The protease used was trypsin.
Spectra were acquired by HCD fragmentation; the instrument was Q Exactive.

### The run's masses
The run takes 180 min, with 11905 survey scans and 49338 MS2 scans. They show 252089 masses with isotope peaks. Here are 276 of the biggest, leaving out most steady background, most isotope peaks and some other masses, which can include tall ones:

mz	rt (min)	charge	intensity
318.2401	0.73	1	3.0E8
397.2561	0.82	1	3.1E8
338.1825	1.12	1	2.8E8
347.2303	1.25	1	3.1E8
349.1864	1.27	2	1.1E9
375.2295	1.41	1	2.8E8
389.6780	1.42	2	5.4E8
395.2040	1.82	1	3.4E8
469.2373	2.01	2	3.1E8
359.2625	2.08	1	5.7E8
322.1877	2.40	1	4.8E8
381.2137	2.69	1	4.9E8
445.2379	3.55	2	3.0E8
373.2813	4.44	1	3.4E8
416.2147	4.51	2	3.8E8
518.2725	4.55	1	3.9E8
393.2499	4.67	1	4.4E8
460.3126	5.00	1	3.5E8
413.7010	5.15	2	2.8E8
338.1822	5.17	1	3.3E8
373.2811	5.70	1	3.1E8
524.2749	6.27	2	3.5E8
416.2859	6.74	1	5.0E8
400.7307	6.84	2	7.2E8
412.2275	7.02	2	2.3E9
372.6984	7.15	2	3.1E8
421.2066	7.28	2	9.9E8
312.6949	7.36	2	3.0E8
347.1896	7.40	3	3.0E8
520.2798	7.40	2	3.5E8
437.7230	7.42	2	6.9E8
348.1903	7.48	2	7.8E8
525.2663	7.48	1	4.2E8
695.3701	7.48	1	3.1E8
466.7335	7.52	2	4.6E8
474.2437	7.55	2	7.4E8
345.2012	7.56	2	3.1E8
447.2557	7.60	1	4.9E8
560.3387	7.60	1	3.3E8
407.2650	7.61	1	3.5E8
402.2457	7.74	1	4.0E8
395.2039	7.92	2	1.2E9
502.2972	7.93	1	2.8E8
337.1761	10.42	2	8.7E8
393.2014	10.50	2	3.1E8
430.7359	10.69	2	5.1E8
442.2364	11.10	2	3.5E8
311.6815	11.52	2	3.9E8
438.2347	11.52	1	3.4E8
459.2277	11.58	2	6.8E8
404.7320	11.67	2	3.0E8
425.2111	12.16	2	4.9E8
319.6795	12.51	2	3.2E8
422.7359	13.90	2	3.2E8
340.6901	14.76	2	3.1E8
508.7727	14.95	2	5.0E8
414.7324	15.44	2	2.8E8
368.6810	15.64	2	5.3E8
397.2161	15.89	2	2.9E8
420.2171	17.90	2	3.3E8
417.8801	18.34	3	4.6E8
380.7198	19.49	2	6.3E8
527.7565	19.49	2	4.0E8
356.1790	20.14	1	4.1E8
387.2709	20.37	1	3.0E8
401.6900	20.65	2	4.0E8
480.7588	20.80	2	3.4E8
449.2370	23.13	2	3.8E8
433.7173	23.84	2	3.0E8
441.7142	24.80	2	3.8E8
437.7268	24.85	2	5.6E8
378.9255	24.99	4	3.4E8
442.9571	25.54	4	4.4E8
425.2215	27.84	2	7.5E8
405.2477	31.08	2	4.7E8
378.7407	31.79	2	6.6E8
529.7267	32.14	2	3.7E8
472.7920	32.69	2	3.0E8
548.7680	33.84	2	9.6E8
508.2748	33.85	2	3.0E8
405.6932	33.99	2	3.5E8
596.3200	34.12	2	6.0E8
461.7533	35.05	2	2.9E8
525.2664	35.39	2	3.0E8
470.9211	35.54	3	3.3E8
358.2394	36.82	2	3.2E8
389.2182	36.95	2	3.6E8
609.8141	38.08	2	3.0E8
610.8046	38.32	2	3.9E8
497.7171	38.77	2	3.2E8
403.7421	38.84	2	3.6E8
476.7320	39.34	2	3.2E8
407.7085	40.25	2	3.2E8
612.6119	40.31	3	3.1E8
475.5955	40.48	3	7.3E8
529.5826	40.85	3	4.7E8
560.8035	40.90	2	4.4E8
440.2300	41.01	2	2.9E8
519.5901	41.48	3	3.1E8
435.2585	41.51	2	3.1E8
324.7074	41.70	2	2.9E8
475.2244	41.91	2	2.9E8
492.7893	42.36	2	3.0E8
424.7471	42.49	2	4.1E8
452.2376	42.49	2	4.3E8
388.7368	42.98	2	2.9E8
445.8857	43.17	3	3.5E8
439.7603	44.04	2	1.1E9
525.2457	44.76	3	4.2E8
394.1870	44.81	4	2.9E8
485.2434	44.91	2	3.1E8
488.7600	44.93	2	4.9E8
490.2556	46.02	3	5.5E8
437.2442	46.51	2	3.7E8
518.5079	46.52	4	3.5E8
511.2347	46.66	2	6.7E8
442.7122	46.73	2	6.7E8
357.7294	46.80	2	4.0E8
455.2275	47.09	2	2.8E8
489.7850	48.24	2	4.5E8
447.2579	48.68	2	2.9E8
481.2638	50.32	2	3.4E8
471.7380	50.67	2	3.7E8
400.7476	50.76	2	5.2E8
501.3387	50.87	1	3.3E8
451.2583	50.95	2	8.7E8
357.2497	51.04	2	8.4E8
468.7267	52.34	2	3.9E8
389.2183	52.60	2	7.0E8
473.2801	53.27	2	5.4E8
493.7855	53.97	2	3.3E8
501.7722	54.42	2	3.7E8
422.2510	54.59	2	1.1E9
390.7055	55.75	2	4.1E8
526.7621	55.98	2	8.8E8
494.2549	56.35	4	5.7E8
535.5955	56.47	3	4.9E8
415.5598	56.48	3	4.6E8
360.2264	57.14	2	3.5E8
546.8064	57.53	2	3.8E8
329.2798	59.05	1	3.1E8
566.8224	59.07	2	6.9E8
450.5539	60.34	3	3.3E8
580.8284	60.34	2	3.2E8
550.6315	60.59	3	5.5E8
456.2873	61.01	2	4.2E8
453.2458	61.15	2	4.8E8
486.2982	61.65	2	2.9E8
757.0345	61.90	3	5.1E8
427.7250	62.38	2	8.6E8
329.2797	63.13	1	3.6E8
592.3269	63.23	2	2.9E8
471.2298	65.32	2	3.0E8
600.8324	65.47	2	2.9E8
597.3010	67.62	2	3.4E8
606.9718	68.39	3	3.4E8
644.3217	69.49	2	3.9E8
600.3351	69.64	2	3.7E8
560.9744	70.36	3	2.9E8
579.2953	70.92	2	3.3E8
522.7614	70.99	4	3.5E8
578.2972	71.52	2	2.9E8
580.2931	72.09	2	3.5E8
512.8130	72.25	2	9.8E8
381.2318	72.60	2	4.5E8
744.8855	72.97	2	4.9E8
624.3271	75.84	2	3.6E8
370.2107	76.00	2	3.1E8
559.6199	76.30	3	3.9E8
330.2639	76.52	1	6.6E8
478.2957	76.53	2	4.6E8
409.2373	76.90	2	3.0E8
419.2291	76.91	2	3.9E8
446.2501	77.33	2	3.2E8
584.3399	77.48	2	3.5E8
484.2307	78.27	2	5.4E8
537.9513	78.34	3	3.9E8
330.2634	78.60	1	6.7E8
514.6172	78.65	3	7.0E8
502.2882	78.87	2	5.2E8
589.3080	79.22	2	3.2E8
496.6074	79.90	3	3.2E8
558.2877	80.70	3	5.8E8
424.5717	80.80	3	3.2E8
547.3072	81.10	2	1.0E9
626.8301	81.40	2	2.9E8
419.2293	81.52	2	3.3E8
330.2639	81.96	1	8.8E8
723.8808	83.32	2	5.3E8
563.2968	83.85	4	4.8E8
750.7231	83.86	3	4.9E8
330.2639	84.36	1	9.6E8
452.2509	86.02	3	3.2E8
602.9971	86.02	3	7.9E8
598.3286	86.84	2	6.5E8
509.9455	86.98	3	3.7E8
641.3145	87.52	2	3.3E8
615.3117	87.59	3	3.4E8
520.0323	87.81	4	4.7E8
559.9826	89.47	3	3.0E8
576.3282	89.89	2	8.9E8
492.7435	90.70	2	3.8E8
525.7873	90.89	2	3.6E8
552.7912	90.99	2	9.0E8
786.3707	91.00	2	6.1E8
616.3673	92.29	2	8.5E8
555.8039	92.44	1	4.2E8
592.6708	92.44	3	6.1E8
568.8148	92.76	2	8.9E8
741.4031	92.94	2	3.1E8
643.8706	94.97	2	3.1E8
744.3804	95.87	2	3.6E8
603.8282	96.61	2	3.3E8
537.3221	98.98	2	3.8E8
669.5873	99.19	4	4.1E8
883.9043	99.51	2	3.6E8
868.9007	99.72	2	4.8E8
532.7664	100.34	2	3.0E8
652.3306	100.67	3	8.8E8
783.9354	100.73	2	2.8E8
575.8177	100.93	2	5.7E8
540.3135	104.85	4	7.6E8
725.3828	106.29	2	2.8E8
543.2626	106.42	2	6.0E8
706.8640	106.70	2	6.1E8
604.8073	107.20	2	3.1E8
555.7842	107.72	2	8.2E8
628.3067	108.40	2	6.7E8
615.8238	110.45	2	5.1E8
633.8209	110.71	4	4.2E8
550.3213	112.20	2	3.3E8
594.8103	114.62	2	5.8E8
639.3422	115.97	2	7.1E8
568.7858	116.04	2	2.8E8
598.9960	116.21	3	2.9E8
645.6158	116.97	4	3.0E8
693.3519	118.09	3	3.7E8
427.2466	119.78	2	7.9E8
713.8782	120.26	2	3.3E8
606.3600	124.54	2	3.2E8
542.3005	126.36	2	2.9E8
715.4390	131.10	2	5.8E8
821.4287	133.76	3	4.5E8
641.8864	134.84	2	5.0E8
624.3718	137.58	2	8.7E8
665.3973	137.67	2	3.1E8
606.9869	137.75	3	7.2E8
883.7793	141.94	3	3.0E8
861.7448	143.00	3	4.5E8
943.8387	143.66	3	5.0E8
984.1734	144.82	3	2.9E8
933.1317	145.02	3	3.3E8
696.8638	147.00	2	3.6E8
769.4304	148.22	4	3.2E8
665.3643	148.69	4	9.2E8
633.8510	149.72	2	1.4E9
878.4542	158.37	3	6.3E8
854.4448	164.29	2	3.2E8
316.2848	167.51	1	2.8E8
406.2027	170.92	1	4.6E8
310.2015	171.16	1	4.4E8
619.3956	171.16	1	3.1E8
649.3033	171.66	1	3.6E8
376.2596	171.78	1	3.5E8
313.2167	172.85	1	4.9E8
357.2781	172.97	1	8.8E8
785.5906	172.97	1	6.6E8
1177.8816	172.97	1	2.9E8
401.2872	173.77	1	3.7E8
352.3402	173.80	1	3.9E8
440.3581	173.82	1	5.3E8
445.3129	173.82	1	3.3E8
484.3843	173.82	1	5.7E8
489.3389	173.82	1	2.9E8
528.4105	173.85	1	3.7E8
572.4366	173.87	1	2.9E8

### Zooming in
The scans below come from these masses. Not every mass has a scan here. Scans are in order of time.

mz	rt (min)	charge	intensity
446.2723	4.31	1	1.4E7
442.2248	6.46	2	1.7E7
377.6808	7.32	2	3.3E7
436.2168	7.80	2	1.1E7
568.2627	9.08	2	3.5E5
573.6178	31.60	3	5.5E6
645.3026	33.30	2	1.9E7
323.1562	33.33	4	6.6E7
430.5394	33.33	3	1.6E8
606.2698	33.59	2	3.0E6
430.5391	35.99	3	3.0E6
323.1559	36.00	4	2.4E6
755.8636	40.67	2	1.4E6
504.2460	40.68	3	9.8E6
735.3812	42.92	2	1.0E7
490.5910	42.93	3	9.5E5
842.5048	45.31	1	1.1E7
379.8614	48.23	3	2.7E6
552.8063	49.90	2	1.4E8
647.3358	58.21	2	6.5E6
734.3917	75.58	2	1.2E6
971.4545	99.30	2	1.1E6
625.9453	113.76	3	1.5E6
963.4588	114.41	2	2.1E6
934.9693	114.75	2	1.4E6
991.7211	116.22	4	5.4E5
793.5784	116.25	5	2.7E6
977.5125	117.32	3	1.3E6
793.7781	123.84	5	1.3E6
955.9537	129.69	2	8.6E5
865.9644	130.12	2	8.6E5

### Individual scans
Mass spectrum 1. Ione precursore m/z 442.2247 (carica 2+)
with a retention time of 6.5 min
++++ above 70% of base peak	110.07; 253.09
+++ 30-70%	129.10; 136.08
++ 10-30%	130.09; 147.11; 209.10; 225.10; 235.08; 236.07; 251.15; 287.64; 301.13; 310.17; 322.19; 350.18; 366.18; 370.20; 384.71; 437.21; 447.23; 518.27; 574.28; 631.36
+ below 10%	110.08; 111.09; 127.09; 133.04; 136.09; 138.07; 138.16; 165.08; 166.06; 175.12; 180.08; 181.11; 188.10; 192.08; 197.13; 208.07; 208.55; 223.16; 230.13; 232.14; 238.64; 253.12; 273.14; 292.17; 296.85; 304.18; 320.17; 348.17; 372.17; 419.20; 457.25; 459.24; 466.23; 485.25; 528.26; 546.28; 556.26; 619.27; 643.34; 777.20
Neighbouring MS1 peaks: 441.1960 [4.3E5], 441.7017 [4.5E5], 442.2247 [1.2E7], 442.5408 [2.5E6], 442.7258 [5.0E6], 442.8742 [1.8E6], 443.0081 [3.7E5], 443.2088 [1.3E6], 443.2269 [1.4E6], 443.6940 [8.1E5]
Identified fragments:
147.11  y1 +K
310.17  y2 +Y
447.23  y3 +H
518.27  y4 +A
631.36  y5 +I
384.71  y6^2 +H
253.09  b2 +DH
366.18  b3 +I
437.21  b4 +A
574.28  b5 +H
287.64  b5^2
129.10  y1-H2O
130.09  y1-NH3
292.17  y2-H2O
235.08  b2-H2O
348.17  b3-H2O
419.20  b4-H2O
556.26  b5-H2O
225.10  a2
546.28  a5
181.11  int(AH-CO)
209.10  int(AH)
223.16  int(HI-CO)
251.15  int(HI)
273.14  int(HY-CO)
301.13  int(HY)
322.19  int(HIA)
372.17  int(AHY)
459.24  int(HIAH)
485.25  int(IAHY)
110.07  Imm-H
136.08  Imm-Y
Ranked matches: {"DHIAHYK": "99%"}

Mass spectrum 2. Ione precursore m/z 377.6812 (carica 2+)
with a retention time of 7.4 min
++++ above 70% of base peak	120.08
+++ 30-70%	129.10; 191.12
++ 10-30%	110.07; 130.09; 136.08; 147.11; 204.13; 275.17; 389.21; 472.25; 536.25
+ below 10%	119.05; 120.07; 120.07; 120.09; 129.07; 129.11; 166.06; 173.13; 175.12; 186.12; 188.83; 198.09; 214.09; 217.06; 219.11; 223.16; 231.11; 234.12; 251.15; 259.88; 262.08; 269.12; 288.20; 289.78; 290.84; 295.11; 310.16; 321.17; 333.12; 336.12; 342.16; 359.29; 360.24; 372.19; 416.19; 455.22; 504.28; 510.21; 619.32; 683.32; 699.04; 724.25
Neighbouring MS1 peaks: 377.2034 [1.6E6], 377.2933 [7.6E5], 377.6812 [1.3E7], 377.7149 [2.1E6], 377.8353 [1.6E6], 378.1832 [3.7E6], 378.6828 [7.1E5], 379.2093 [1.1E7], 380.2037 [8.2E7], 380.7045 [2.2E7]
Identified fragments:
147.11  y1 +K
204.13  y2 +G
275.17  y3 +A
389.21  y4 +N
536.25  y5 +M[+15.9949]
683.32  y6 +F
342.16  y6^2
219.11  b2 +AF
129.10  y1-H2O
130.09  y1-NH3
186.12  y2-H2O
372.19  y4-NH3
472.25  y5-CH4SO
619.32  y6-CH4SO
310.16  y6-CH4SO^2
416.19  b4-CH4SO
191.12  a2
129.07  int(AG)
262.08  int(M[+15.9949]N)
295.11  int(FM[+15.9949])
333.12  int(M[+15.9949]NA)
120.08  Imm-F
Ranked matches: {"AFM[+15.9949]NAGK": "99%"}

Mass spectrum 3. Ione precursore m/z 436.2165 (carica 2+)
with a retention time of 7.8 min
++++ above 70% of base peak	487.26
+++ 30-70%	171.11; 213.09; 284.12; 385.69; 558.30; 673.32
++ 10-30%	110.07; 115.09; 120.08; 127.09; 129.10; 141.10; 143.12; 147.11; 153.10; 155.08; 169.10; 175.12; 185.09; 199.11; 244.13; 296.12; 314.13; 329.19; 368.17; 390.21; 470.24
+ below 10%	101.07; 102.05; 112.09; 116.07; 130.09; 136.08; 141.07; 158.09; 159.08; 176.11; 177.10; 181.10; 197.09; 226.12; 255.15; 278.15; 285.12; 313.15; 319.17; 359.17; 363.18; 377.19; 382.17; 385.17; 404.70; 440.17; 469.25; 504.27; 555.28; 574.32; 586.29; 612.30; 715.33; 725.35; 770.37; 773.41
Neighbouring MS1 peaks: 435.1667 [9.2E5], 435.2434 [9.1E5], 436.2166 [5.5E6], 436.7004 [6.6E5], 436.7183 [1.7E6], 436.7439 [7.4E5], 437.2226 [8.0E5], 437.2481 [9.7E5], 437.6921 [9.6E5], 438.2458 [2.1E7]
Identified fragments:
175.12  y1 +R
319.17  y3 +GS
390.21  y4 +A
487.26  y5 +P
244.13  y5^2
558.30  y6 +A
673.32  y7 +D
770.37  y8 +P
385.69  y8^2
199.11  b2 +TP
314.13  b3 +D
385.17  b4 +A
158.09  y1-NH3
469.25  y5-H2O
470.24  y5-NH3
181.10  b2-H2O
296.12  b3-H2O
171.11  a2
141.10  int(AP-CO)
169.10  int(AP)
185.09  int(PD-CO)
213.09  int(PD)
226.12  int(PAG)
284.12  int(PDA)
313.15  int(PAGS)
112.09  Imm-R-NH3
Ranked matches: {"TPDAPAGSR": "99%"}

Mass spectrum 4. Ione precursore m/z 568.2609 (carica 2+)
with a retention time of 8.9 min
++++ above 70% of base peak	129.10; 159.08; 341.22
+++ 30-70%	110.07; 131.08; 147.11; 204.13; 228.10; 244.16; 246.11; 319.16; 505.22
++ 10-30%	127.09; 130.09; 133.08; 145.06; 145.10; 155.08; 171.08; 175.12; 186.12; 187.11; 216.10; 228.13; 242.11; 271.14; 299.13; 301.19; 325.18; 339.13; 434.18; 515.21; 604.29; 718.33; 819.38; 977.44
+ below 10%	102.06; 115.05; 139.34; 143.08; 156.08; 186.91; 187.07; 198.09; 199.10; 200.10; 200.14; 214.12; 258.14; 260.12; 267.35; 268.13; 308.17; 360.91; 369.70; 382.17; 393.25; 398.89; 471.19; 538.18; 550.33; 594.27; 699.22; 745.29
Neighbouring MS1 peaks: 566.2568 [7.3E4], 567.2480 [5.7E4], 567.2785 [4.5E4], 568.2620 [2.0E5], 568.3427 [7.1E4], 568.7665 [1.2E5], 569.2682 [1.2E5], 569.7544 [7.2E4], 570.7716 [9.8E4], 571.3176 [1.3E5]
Identified fragments:
147.11  y1 +K
204.13  y2 +G
319.16  y3 +N[+0.9840]
434.18  y4 +D
505.22  y5 +A
604.29  y6 +V
718.33  y7 +N
819.38  y8 +T
977.44  y10 +SA
159.08  b2 +TG
246.11  b3 +S
129.10  y1-H2O
130.09  y1-NH3
186.12  y2-H2O
187.11  y2-NH3
228.10  b3-H2O
299.13  b4-H2O
515.21  b6-NH3
131.08  a2
145.06  int(GS)
187.07  int(AD)
198.09  int(TN-H2O)
214.12  int(NV)
216.10  int(TN)
242.11  int(SAT-H2O)
260.12  int(SAT)
Ranked matches: {"TGSATNVADN[+0.9840]GK": "99%"}

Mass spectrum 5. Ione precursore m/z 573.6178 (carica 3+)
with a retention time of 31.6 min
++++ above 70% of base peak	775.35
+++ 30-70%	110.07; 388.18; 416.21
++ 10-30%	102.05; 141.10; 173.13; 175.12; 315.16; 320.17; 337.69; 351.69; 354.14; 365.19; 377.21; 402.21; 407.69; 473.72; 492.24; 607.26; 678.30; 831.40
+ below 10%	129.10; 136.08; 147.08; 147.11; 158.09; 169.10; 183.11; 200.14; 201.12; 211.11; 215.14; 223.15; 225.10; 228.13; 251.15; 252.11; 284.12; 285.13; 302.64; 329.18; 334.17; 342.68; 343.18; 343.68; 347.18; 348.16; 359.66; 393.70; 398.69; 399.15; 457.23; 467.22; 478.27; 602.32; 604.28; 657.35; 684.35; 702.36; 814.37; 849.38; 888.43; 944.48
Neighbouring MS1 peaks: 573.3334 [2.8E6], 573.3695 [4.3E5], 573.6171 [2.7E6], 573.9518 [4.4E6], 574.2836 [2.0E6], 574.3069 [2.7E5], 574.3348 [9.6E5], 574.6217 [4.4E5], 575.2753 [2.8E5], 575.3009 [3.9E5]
Identified fragments:
175.12  y1 +R
377.21  y3 +TT
492.24  y4 +D
607.26  y5 +D
678.30  y6 +A
775.35  y7 +P
388.18  y7^2
228.13  b2 +LN
365.19  b3 +H
478.27  b4 +I
702.36  b6 +SH
351.69  b6^2
831.40  b7 +E
416.21  b7^2
158.09  y1-NH3
211.11  b2-NH3
347.18  b3-H2O
348.16  b3-NH3
684.35  b6-H2O
342.68  b6-H2O^2
407.69  b7-NH3^2
200.14  a2
141.10  int(PA-CO)
169.10  int(PA)
173.13  int(IS-CO)
183.11  int(IS-H2O)
201.12  int(IS)
223.15  int(HI-CO)
225.10  int(SH)
251.15  int(HI)
252.11  int(NH)
284.12  int(PAD)
354.14  int(SHE)
399.15  int(PADD)
467.22  int(ISHE)
102.05  Imm-E
110.07  Imm-H
Ranked matches: {"LNHISHEIPADDTTR": "99%"}

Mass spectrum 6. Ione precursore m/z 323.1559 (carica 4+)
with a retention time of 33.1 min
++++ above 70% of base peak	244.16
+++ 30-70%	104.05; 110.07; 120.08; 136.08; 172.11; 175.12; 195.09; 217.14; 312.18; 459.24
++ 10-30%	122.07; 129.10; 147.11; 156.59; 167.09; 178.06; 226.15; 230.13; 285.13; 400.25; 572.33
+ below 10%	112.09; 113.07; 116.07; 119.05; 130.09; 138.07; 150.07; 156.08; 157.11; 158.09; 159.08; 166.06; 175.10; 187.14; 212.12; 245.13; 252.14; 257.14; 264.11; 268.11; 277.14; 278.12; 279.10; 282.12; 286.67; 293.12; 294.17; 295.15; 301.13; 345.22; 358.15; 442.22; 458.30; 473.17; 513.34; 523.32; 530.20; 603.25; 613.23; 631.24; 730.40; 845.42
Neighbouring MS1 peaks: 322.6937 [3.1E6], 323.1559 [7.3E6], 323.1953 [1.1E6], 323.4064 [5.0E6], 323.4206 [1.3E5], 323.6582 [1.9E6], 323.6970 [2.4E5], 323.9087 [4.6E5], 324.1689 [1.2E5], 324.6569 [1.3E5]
Identified fragments:
175.12  y1 +R
312.18  y2 +H
156.59  y2^2
459.24  y3 +F
230.13  y3^2
572.33  y4 +I
286.67  y4^2
730.40  y6 +GT
845.42  y7 +D
282.12  b3 +SGH
157.11  y1-H2O
158.09  y1-NH3
294.17  y2-H2O
295.15  y2-NH3
442.22  y3-NH3
264.11  b3-H2O
159.08  int(GT)
167.09  int(GH-CO)
195.09  int(GH)
257.14  int(FH-CO)
279.10  int(YD)
285.13  int(FH)
301.13  int(HY)
358.15  int(GHY)
473.17  int(GHYD)
110.07  Imm-H
112.09  Imm-R-NH3
120.08  Imm-F
136.08  Imm-Y
Ranked matches: {"SGHYDGTIFHR": "99%"}

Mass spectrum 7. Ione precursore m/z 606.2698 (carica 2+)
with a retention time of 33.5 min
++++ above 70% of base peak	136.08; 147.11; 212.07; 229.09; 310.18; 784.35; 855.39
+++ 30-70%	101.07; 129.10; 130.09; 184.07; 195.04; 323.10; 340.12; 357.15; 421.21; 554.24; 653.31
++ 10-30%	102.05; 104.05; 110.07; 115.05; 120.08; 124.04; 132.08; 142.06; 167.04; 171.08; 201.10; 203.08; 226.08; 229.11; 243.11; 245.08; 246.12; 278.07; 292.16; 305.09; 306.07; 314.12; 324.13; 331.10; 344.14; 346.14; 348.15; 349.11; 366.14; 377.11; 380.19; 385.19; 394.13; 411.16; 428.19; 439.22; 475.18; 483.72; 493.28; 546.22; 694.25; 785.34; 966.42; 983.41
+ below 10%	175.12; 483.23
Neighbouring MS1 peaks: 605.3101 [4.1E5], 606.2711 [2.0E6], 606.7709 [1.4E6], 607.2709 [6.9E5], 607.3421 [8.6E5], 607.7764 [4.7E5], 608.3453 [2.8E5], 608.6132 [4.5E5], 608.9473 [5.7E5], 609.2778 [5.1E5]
Identified fragments:
147.11  y1 +K
310.18  y2 +Y
439.22  y3 +E
554.24  y4 +D
653.31  y5 +V
784.35  y6 +M
855.39  y7 +A
229.09  b2 +NN
357.15  b3 +Q
428.19  b4 +A
129.10  y1-H2O
130.09  y1-NH3
292.16  y2-H2O
421.21  y3-H2O
966.42  y8-NH3
483.23  y8-H2O^2
212.07  b2-NH3
340.12  b3-NH3
411.16  b4-NH3
201.10  a2
203.08  int(AM)
243.11  int(NQ)
245.08  int(DE)
344.14  int(VDE)
346.14  int(MVD)
475.18  int(MVDE)
101.07  Imm-Q
102.05  Imm-E
104.05  Imm-M
136.08  Imm-Y
Ranked matches: {"NNQAMVDEYK": "99%"}

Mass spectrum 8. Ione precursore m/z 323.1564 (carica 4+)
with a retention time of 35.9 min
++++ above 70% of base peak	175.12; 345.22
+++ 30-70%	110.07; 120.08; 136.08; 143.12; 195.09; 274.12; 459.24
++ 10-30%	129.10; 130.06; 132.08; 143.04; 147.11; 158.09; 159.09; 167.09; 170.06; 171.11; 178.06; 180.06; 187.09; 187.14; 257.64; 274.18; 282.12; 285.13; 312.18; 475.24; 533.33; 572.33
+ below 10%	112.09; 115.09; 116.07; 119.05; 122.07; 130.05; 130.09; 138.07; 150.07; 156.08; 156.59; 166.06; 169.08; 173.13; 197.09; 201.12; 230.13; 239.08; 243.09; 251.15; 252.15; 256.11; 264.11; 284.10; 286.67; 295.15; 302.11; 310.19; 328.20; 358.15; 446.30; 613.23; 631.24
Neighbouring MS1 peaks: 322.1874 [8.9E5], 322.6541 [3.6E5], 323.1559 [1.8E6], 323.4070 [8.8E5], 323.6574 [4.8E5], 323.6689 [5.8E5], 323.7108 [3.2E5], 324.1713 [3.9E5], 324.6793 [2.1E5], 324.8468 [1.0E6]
The same precursor as scan 6, but 3 min later. The peaks in common include that scan's b3, y1, y2, y2^2, y3, y3^2, y4 and y4^2.
Identified fragments:
175.12  y1 +R
312.18  y2 +H
156.59  y2^2
459.24  y3 +F
230.13  y3^2
572.33  y4 +I
286.67  y4^2
282.12  b3 +SGH
158.09  y1-NH3
295.15  y2-NH3
264.11  b3-H2O
358.15  int(GHY)
110.07  Imm-H
112.09  Imm-R-NH3
120.08  Imm-F
136.08  Imm-Y
Ranked matches: {"SGHYDGTIFHR": "99%"}

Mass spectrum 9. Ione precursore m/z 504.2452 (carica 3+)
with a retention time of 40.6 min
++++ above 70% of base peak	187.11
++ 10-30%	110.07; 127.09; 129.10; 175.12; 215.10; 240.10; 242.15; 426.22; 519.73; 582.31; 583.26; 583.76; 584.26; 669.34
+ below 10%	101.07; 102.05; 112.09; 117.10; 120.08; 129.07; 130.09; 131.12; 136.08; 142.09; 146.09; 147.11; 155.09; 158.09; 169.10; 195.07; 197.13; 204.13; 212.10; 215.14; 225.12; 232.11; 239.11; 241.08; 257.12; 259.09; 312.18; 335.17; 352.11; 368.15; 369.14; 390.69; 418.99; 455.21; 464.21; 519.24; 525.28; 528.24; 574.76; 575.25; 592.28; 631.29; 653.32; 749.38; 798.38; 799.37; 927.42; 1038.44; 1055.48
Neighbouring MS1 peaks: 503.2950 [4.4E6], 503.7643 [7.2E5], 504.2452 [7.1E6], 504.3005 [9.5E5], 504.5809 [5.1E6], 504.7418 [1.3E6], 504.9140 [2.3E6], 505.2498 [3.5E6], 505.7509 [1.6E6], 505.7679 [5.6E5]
Identified fragments:
175.12  y1 +R
312.18  y2 +H
426.22  y3 +N
525.28  y4 +V
582.31  y5 +G
669.34  y6 +S
335.17  y6^2
798.38  y7 +E
927.42  y8 +E
464.21  y8^2
1055.48  y9 +Q
528.24  y9^2
592.28  y10^2 +Q
215.10  b2 +DV
158.09  y1-NH3
390.69  y7-H2O^2
455.21  y8-H2O^2
519.24  y9-H2O^2
519.73  y9-NH3^2
583.26  y10-H2O^2
583.76  y10-NH3^2
187.11  a2
241.08  int(EE-H2O)
242.15  int(IQ)
257.12  int(QQ)
259.09  int(EE)
101.07  Imm-Q
102.05  Imm-E
110.07  Imm-H
112.09  Imm-R-NH3
Ranked matches: {"DVIQQEESGVNHR": "99%"}

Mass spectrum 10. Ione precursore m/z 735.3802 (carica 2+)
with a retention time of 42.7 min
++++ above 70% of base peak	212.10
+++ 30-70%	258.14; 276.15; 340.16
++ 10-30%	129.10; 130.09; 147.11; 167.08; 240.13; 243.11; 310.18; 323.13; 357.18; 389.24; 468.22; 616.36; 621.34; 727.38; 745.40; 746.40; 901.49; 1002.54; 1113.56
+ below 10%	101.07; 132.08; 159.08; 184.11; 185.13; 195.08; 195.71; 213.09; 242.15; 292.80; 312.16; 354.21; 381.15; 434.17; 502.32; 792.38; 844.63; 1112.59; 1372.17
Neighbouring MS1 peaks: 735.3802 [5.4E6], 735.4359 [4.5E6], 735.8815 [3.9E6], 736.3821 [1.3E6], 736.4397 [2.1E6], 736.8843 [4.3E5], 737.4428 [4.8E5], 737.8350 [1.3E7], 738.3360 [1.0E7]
Identified fragments:
147.11  y1 +K
276.15  y2 +E
389.24  y3 +I
502.32  y4 +I
616.36  y6 +GG
745.40  y7 +E
901.49  y9 +GV
1002.54  y10 +T
212.10  b2 +PN
340.16  b3 +Q
468.22  b4 +Q
129.10  y1-H2O
130.09  y1-NH3
258.14  y2-H2O
727.38  y7-H2O
1112.59  y11-H2O
1113.56  y11-NH3
195.08  b2-NH3
323.13  b3-NH3
184.11  a2
312.16  a3
159.08  int(TG)
243.11  int(NQ)
101.07  Imm-Q
Ranked matches: {"PNQQTGVEGGIIEK": "99%"}

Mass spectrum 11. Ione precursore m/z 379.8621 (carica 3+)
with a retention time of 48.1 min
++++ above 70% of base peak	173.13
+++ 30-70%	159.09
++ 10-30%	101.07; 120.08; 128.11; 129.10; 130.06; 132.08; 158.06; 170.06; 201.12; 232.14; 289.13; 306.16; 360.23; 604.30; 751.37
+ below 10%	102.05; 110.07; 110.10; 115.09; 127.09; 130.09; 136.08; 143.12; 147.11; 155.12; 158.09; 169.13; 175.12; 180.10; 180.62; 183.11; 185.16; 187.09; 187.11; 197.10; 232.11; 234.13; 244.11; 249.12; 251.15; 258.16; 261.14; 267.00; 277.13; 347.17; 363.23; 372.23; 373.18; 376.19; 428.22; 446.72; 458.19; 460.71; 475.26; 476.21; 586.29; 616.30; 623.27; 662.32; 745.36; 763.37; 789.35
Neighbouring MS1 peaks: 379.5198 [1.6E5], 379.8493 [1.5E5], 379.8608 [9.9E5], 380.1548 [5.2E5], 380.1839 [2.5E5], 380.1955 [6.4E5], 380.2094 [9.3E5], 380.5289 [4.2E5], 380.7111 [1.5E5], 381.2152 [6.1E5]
Identified fragments:
147.11  y1 +K
360.23  y3 +GR
180.62  y3^2
475.26  y4 +D
604.30  y5 +E
751.37  y6 +F
376.19  y6^2
201.12  b2 +TV
129.10  y1-H2O
130.09  y1-NH3
586.29  y5-H2O
460.71  y7-NH3^2
183.11  b2-H2O
173.13  a2
102.05  Imm-E
120.08  Imm-F
159.09  Imm-W
Ranked matches: {"TVWFEDGRK": "99%"}

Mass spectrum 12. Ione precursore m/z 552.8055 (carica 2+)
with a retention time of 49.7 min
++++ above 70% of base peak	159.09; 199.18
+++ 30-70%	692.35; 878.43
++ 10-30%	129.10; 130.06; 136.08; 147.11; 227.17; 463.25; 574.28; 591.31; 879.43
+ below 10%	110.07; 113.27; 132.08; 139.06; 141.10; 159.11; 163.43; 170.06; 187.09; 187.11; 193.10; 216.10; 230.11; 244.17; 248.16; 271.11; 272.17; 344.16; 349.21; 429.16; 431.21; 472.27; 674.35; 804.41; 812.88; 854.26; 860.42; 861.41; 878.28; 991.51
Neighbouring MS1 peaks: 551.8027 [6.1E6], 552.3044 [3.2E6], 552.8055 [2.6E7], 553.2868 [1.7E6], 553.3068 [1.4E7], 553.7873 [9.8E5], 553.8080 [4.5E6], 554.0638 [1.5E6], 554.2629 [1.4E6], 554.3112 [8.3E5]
Identified fragments:
147.11  y1 +K
248.16  y2 +T
349.21  y3 +T
463.25  y4 +N
591.31  y5 +Q
692.35  y6 +T
878.43  y7 +W
991.51  y8 +L
227.17  b2 +IL
129.10  y1-H2O
574.28  y5-NH3
674.35  y6-H2O
860.42  y7-H2O
861.41  y7-NH3
431.21  y7-NH3^2
199.18  a2
216.10  int(NT)
230.11  int(TQ)
344.16  int(TQN)
159.09  Imm-W
Ranked matches: {"ILWTQNTTK": "99%"}

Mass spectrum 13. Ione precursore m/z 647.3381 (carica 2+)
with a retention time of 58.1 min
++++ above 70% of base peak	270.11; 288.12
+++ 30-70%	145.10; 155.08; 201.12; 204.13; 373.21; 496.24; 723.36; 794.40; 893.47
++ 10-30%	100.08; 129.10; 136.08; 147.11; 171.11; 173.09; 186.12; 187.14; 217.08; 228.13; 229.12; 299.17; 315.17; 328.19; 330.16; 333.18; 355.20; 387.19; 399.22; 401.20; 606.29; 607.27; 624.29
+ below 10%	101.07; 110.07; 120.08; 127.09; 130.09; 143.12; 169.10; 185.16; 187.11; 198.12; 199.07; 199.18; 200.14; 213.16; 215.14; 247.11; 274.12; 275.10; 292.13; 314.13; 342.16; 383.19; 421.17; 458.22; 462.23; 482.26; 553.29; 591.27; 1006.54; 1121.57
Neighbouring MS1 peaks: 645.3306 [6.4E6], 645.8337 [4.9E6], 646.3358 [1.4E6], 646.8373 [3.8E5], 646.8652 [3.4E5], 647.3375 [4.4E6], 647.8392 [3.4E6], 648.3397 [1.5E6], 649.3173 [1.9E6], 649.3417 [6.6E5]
Identified fragments:
147.11  y1 +K
204.13  y2 +G
333.18  y3 +E
496.24  y4 +Y
624.29  y5 +Q
723.36  y6 +V
794.40  y7 +A
893.47  y8 +V
1121.57  y10 +DI
173.09  b2 +AT
288.12  b3 +D
401.20  b4 +I
129.10  y1-H2O
130.09  y1-NH3
186.12  y2-H2O
187.11  y2-NH3
315.17  y3-H2O
606.29  y5-H2O
607.27  y5-NH3
155.08  b2-H2O
270.11  b3-H2O
383.19  b4-H2O
482.26  b5-H2O
553.29  b6-H2O
145.10  a2
373.21  a4
143.12  int(VA-CO)
171.11  int(VA)
185.16  int(IV-CO)
199.07  int(TD-H2O)
200.14  int(VQ-CO)
201.12  int(DI-CO)
213.16  int(IV)
217.08  int(TD)
228.13  int(VQ)
229.12  int(DI)
292.13  int(QY)
299.17  int(AVQ)
328.19  int(DIV)
330.16  int(TDI)
399.22  int(DIVA)
421.17  int(QYE)
462.23  int(AVQY)
101.07  Imm-Q
136.08  Imm-Y
Ranked matches: {"ATDIVAVQYEGK": "99%"}

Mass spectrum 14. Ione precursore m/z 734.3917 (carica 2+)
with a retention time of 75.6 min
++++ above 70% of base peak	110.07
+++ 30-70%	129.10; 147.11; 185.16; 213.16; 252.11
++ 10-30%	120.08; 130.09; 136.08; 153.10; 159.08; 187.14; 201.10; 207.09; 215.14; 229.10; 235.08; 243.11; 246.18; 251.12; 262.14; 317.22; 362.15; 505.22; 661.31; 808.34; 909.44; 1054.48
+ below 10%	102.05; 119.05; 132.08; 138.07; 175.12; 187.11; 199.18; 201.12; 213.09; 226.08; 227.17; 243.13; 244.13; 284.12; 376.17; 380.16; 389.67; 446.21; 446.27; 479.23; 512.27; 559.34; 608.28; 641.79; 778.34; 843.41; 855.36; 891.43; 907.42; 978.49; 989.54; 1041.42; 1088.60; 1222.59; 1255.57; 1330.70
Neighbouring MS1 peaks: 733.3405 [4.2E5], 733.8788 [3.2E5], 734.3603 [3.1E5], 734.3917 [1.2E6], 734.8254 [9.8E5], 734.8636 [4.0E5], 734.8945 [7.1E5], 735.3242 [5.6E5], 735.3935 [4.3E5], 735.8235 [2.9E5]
Identified fragments:
147.11  y1 +K
246.18  y2 +V
317.22  y3 +A
446.27  y4 +E
559.34  y5 +L
989.54  y9
1088.60  y10 +V
1330.70  y12 +NQ
252.11  b2 +HN
380.16  b3 +Q
479.23  b4 +V
608.28  b5 +E
909.44  b8 +TSL
1222.59  b11 +LEA
129.10  y1-H2O
130.09  y1-NH3
235.08  b2-NH3
362.15  b3-H2O
778.34  b7-H2O
389.67  b7-H2O^2
891.43  b8-H2O
446.21  b8-H2O^2
199.18  int(LL-CO)
201.12  int(SL)
215.14  int(LE-CO)
227.17  int(LL)
243.11  int(NQ)
243.13  int(LE)
102.05  Imm-E
110.07  Imm-H
Ranked matches: {"HNQVETSLLEAVK": "99%"}

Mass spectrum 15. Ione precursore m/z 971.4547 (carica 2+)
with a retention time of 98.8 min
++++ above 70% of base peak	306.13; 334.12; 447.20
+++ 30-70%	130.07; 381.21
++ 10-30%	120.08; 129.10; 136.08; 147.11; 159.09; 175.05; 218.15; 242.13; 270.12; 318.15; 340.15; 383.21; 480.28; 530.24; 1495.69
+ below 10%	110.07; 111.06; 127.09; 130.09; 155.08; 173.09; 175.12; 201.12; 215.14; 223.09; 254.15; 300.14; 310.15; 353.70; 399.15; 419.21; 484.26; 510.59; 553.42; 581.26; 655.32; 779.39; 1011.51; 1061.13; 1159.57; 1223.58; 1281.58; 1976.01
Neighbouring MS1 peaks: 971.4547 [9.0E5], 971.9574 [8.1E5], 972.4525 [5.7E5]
Identified fragments:
147.11  y1 +K
218.15  y2 +A
381.21  y3 +Y
480.28  y4 +V
1011.51  y9
1223.58  y11 +PD
1495.69  y14 +TNG
334.12  b2 +M[+15.9949]W
447.20  b3 +I
129.10  y1-H2O
130.09  y1-NH3
201.12  y2-NH3
270.12  b2-CH4SO
383.21  b3-CH4SO
530.24  b4-H2O
655.32  b6-CH4SO
306.13  a2
419.21  a3
127.09  int(GP-CO)
155.08  int(GP)
215.14  int(IT)
399.15  int(PDAD)
136.08  Imm-Y
159.09  Imm-W
Ranked matches: {"M[+15.9949]WITNGPDADVM[+15.9949]VVYAK": "99%"}

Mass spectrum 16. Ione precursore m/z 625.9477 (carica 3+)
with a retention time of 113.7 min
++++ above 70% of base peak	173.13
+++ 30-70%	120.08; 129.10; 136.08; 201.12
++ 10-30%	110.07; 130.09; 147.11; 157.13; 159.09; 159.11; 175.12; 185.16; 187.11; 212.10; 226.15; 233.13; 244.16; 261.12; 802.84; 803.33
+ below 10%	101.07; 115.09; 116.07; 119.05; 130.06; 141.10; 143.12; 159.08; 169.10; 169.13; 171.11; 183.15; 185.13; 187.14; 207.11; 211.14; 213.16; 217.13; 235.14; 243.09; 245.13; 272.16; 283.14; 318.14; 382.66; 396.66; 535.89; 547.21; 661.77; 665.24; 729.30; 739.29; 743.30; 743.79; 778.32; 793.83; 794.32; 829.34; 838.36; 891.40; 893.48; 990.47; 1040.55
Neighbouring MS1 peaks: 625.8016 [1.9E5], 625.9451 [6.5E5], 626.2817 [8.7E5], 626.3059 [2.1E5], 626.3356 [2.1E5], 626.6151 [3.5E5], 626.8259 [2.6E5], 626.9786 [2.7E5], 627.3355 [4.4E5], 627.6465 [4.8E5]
Identified fragments: no assignments
Ranked matches: unidentified

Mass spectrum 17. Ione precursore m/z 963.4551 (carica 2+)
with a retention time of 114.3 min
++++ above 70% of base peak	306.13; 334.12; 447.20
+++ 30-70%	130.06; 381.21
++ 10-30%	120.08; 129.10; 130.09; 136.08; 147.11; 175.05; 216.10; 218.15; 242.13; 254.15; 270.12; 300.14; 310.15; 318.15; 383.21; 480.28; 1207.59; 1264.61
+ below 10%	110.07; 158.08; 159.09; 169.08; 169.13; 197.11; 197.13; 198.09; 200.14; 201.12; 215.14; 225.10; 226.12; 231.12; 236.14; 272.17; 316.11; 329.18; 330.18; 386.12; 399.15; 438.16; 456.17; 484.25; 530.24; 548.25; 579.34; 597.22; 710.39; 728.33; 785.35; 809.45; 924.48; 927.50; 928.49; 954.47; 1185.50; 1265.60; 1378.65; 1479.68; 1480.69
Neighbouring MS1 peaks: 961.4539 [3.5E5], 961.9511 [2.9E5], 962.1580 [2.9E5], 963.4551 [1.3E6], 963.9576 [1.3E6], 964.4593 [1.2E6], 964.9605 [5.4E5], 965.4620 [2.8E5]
Compared with scan 15, this peptide measures about 16.00 Da lighter. Shared peaks include that scan's b2, b3, y1, y2, y3 and y4. Moved by the same mass: that scan's y11 to 1207.59.
Identified fragments:
147.11  y1 +K
218.15  y2 +A
381.21  y3 +Y
480.28  y4 +V
579.34  y5 +V
710.39  y6 +M
809.45  y7 +V
924.48  y8 +D
1207.59  y11 +PDA
1264.61  y12 +G
1378.65  y13 +N
334.12  b2 +M[+15.9949]W
447.20  b3 +I
548.25  b4 +T
129.10  y1-H2O
130.09  y1-NH3
200.14  y2-H2O
201.12  y2-NH3
270.12  b2-CH4SO
316.11  b2-H2O
383.21  b3-CH4SO
484.25  b4-CH4SO
530.24  b4-H2O
306.13  a2
197.13  int(IT-H2O)
198.09  int(TN-H2O)
215.14  int(IT)
216.10  int(TN)
231.12  int(VM)
329.18  int(ITN)
330.18  int(VMV)
399.15  int(PDAD)
136.08  Imm-Y
159.09  Imm-W
Ranked matches: {"M[+15.9949]WITNGPDADVMVVYAK": "99%"}

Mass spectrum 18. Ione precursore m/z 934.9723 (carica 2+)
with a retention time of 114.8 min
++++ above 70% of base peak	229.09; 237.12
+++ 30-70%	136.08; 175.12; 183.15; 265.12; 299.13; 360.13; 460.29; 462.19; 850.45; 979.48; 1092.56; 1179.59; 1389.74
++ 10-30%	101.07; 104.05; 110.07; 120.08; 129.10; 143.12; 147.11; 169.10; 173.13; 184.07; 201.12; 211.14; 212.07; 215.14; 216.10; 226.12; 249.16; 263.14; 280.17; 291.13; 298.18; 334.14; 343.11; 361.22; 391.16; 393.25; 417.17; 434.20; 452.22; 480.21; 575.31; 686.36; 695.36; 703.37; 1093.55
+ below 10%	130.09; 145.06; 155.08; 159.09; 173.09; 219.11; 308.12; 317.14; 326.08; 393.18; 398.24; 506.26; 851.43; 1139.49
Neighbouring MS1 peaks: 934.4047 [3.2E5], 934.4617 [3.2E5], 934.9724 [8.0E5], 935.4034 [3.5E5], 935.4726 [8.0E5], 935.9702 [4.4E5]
Identified fragments:
175.12  y1 +R
361.22  y3 +SV
460.29  y4 +V
575.31  y5 +D
703.37  y6 +Q
850.45  y7 +F
979.48  y8 +E
1092.56  y9 +L
1179.59  y10 +S
1389.74  y12 +PL
695.36  y12^2
265.12  b2 +TY
480.21  b5 +SGA
686.36  y6-NH3
334.14  b3-H2O
391.16  b4-H2O
462.19  b5-H2O
237.12  a2
452.22  a5
145.06  int(SG)
169.10  int(AP)
173.13  int(LS-CO)
183.15  int(PL-CO)
201.12  int(LS)
211.14  int(PL)
216.10  int(SGA)
226.12  int(GAP)
280.17  int(PLS-H2O)
298.18  int(PLS)
308.12  int(YSG)
101.07  Imm-Q
120.08  Imm-F
136.08  Imm-Y
Ranked matches: {"TYSGAPLSLEFQDVSVR": "99%"}

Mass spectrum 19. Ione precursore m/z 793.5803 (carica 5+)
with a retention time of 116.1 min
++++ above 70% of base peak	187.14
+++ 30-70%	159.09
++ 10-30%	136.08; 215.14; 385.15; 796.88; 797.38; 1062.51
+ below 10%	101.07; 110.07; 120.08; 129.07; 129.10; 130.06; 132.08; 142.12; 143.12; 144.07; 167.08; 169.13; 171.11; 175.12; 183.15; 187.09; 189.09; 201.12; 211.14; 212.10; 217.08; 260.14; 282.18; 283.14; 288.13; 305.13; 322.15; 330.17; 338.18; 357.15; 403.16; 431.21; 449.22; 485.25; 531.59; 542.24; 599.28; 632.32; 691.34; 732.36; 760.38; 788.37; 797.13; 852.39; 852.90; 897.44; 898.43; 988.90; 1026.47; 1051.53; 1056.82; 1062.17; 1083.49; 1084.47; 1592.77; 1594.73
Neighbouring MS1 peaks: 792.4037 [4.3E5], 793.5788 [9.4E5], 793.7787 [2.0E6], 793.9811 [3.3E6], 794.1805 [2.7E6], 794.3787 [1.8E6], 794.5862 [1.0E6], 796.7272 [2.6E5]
Identified fragments:
175.12  y1 +R
338.18  y2 +Y
485.25  y3 +F
632.32  y4 +F
760.38  y5 +Q
897.44  y6 +H
449.22  y6^2
1026.47  y7 +E
691.34  y11^2
1592.77  y13 +PN
796.88  y13^2
531.59  y13^3
1051.53  y18^2
1062.17  y27^3
215.14  b2 +TI
330.17  b3 +D
431.21  b4 +T
788.37  y13-NH3^2
852.39  y14-H2O^2
852.90  y14-NH3^2
599.28  b5-H2O
187.14  a2
129.07  int(GA)
143.12  int(AV-CO)
171.11  int(AV)
183.15  int(PI-CO)
189.09  int(DT-CO)
211.14  int(PI)
212.10  int(PN)
217.08  int(DT)
260.14  int(TW-CO)
282.18  int(PIA)
283.14  int(PNA)
288.13  int(TW)
357.15  int(NGAN)
385.15  int(DTW-H2O)
403.16  int(DTW)
101.07  Imm-Q
110.07  Imm-H
120.08  Imm-F
136.08  Imm-Y
159.09  Imm-W
797.38  y13^2 isotope
Ranked matches: {"TIDTWYPNAEEYNHKPIAVEPNGANLEHQFFYR": "90%"}

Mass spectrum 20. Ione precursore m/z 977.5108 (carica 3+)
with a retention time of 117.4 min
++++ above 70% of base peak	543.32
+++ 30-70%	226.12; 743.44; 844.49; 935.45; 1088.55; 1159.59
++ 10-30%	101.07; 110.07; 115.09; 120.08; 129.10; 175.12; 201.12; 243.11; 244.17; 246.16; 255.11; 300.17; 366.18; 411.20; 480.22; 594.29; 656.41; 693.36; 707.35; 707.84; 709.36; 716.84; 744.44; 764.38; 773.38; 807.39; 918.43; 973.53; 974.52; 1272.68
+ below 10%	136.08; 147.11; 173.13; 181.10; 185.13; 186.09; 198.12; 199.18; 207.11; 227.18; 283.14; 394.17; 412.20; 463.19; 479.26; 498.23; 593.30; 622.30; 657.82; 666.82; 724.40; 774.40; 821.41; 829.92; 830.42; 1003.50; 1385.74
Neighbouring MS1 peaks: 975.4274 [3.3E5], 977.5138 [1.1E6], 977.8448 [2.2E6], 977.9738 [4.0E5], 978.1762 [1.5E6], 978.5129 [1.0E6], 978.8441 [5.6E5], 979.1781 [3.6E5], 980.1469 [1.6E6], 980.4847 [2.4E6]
Identified fragments:
175.12  y1 +R
246.16  y2 +A
543.32  y5 +PTV
656.41  y6 +L
743.44  y7 +S
844.49  y8 +T
973.53  y9 +E
1088.55  y10 +D
1159.59  y11 +A
1272.68  y12 +I
1385.74  y13 +L
366.18  b3 +IDH
479.26  b4 +L
594.29  b5 +D
693.36  b6 +V
807.39  b7 +N
935.45  b8 +Q
716.84  b13^2
773.38  b14^2 +L
829.92  b15^2 +L
918.43  b8-NH3
707.84  b13-H2O^2
764.38  b14-H2O^2
821.41  b15-NH3^2
201.12  a2
185.13  int(IA)
186.09  int(QG)
198.12  int(QP-CO)
199.18  int(LL-CO)
226.12  int(QP)
227.18  int(LL)
243.11  int(NQ)
283.14  int(PQG)
411.20  int(QPQG)
498.23  int(PQGQS)
101.07  Imm-Q
110.07  Imm-H
830.42  b15^2 isotope
Ranked matches: {"IDHLDVNQPQGQSLLIADETSLPTVAR": "99%"}

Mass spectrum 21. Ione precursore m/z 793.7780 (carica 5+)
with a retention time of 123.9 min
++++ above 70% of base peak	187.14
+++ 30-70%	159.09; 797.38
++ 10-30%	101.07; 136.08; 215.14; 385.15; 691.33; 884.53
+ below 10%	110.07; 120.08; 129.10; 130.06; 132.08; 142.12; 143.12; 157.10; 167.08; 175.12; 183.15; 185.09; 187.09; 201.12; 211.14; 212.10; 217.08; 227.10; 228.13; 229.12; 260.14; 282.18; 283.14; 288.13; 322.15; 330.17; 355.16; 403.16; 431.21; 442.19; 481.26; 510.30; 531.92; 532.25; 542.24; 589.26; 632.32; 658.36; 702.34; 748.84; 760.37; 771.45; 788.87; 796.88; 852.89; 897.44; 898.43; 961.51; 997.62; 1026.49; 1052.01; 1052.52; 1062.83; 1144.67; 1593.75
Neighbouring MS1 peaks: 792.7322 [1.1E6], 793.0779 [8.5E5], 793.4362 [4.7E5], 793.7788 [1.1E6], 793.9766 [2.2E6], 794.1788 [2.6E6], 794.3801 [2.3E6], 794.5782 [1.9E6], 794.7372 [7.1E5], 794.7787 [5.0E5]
Relative to scan 19, this peptide measures about 0.99 Da heavier. The peaks in common include that scan's b3, b4, y1, y4, y5, y6, y7 and y11^2. Shifted by that mass, divided by the ion's charge: that scan's y13 to 1593.75, y13^2 to 797.38, y13^3 to 531.92, y18^2 to 1052.01.
Identified fragments:
175.12  y1 +R
632.32  y4 +FFY
760.37  y5 +Q
897.44  y6 +H
1026.49  y7 +E
691.33  y11^2
748.84  y12^2 +N[+0.9840]
1593.75  y13 +P
797.38  y13^2
531.92  y13^3
1052.01  y18^2
215.14  b2 +TI
330.17  b3 +D
431.21  b4 +T
788.87  y13-NH3^2
852.89  y14-H2O^2
187.14  a2
183.15  int(PI-CO)
201.12  int(ID-CO)
211.14  int(PI)
212.10  int(PN)
217.08  int(DT)
227.10  int(EP)
228.13  int(NL)
229.12  int(ID)
260.14  int(TW-CO)
282.18  int(PIA)
283.14  int(PNA)
288.13  int(TW)
385.15  int(DTW-H2O)
403.16  int(DTW)
101.07  Imm-Q
110.07  Imm-H
120.08  Imm-F
136.08  Imm-Y
159.09  Imm-W
532.25  y13^3 isotope
Ranked matches: {"TIDTWYPNAEEYNHKPIAVEPN[+0.9840]GANLEHQFFYR": "85%"}

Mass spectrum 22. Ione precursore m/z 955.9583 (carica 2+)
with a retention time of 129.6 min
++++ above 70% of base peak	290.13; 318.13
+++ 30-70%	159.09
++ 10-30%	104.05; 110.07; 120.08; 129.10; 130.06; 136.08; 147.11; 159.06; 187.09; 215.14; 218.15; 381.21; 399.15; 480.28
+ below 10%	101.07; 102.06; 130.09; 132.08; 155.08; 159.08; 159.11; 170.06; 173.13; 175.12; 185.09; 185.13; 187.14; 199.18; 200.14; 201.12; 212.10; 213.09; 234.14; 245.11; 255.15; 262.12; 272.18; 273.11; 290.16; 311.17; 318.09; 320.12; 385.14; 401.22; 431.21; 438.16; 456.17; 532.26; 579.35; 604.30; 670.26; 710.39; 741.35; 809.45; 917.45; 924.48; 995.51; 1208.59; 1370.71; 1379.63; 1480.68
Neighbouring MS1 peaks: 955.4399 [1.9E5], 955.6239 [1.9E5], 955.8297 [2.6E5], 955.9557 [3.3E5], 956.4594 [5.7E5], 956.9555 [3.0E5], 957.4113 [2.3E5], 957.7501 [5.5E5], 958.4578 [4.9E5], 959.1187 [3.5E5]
Against scan 17, the neutral mass is about 14.99 Da lighter. Recurring here: scan 17's y1, y2, y3, y4, y5, y6, y7 and y8.
Identified fragments:
147.11  y1 +K
218.15  y2 +A
381.21  y3 +Y
480.28  y4 +V
579.35  y5 +V
710.39  y6 +M
809.45  y7 +V
924.48  y8 +D
995.51  y9 +A
604.30  y11^2 +PD
1379.63  y13 +N[+0.9840]G
1480.68  y14 +T
318.13  b2 +MW
431.21  b3 +I
532.26  b4 +T
129.10  y1-H2O
130.09  y1-NH3
200.14  y2-H2O
201.12  y2-NH3
290.13  a2
155.08  int(GP)
185.09  int(PD-CO)
187.14  int(IT-CO)
213.09  int(PD)
215.14  int(IT)
385.14  int(N[+0.9840]GPD)
399.15  int(PDAD)
401.22  int(WIT)
104.05  Imm-M
136.08  Imm-Y
159.09  Imm-W
Ranked matches: {"MWITN[+0.9840]GPDADVMVVYAK": "90%"}

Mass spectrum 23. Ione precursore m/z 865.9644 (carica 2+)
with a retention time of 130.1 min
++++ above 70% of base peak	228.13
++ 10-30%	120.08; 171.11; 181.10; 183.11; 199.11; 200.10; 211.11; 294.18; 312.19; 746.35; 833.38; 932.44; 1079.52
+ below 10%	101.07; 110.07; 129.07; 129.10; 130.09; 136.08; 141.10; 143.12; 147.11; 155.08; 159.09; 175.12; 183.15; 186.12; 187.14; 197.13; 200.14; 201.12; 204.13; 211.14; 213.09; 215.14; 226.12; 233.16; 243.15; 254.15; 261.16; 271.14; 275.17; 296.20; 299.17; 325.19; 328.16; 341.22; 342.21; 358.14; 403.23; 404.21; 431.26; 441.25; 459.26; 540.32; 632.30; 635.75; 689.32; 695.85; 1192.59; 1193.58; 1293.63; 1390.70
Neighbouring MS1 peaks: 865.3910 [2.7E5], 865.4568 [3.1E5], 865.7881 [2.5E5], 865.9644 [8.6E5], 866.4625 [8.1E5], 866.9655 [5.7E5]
Identified fragments:
147.11  y1 +K
204.13  y2 +G
275.17  y3 +A
404.21  y4 +E
632.30  y6 +PM
689.32  y7 +G
746.35  y8 +G
833.38  y9 +S
932.44  y10 +V
1079.52  y11 +F
1192.59  y12 +I
1293.63  y13 +T
1390.70  y14 +P
695.85  y14^2
228.13  b2 +LN
341.22  b3 +I
129.10  y1-H2O
130.09  y1-NH3
186.12  y2-H2O
211.11  b2-NH3
200.14  a2
101.07  int(AG-CO)
129.07  int(AG)
155.08  int(GP)
171.11  int(PT-CO)
181.10  int(PT-H2O)
183.15  int(IP-CO)
187.14  int(TI-CO)
197.13  int(TI-H2O)
199.11  int(PT)
211.14  int(IP)
215.14  int(TI)
233.16  int(IF-CO)
261.16  int(IF)
294.18  int(IPT-H2O)
312.19  int(IPT)
325.19  int(NIP)
358.14  int(PME)
459.26  int(PTIF)
120.08  Imm-F
Ranked matches: {"LNIPTIFVSGGPMEAGK": "99%"}

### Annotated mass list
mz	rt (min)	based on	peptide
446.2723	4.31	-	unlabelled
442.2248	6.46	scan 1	DHIAHYK
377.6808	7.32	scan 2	AFM[+15.9949]NAGK
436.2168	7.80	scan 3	TPDAPAGSR
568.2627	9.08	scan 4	TGSATNVADN[+0.9840]GK
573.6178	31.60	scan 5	LNHISHEIPADDTTR
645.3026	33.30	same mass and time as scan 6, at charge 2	SGHYDGTIFHR
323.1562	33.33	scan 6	SGHYDGTIFHR
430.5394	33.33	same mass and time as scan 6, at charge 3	SGHYDGTIFHR
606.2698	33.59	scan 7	NNQAMVDEYK
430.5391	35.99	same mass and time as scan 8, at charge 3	SGHYDGTIFHR
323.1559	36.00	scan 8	SGHYDGTIFHR
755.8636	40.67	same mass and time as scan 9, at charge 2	DVIQQEESGVNHR
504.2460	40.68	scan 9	DVIQQEESGVNHR
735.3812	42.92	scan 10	PNQQTGVEGGIIEK
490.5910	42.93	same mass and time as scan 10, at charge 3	PNQQTGVEGGIIEK
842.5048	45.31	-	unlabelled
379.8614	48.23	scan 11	TVWFEDGRK
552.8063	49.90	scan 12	ILWTQNTTK
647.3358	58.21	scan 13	ATDIVAVQYEGK
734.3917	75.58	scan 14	HNQVETSLLEAVK
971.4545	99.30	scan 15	M[+15.9949]WITNGPDADVM[+15.9949]VVYAK
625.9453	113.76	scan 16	unlabelled
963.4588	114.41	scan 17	M[+15.9949]WITNGPDADVMVVYAK
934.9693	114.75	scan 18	TYSGAPLSLEFQDVSVR
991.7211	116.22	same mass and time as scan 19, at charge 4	TIDTWYPNAEEYNHKPIAVEPNGANLEHQFFYR
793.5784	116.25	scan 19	TIDTWYPNAEEYNHKPIAVEPNGANLEHQFFYR
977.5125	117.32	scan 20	IDHLDVNQPQGQSLLIADETSLPTVAR
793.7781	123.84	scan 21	TIDTWYPNAEEYNHKPIAVEPN[+0.9840]GANLEHQFFYR
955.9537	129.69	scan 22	MWITN[+0.9840]GPDADVMVVYAK
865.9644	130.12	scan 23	LNIPTIFVSGGPMEAGK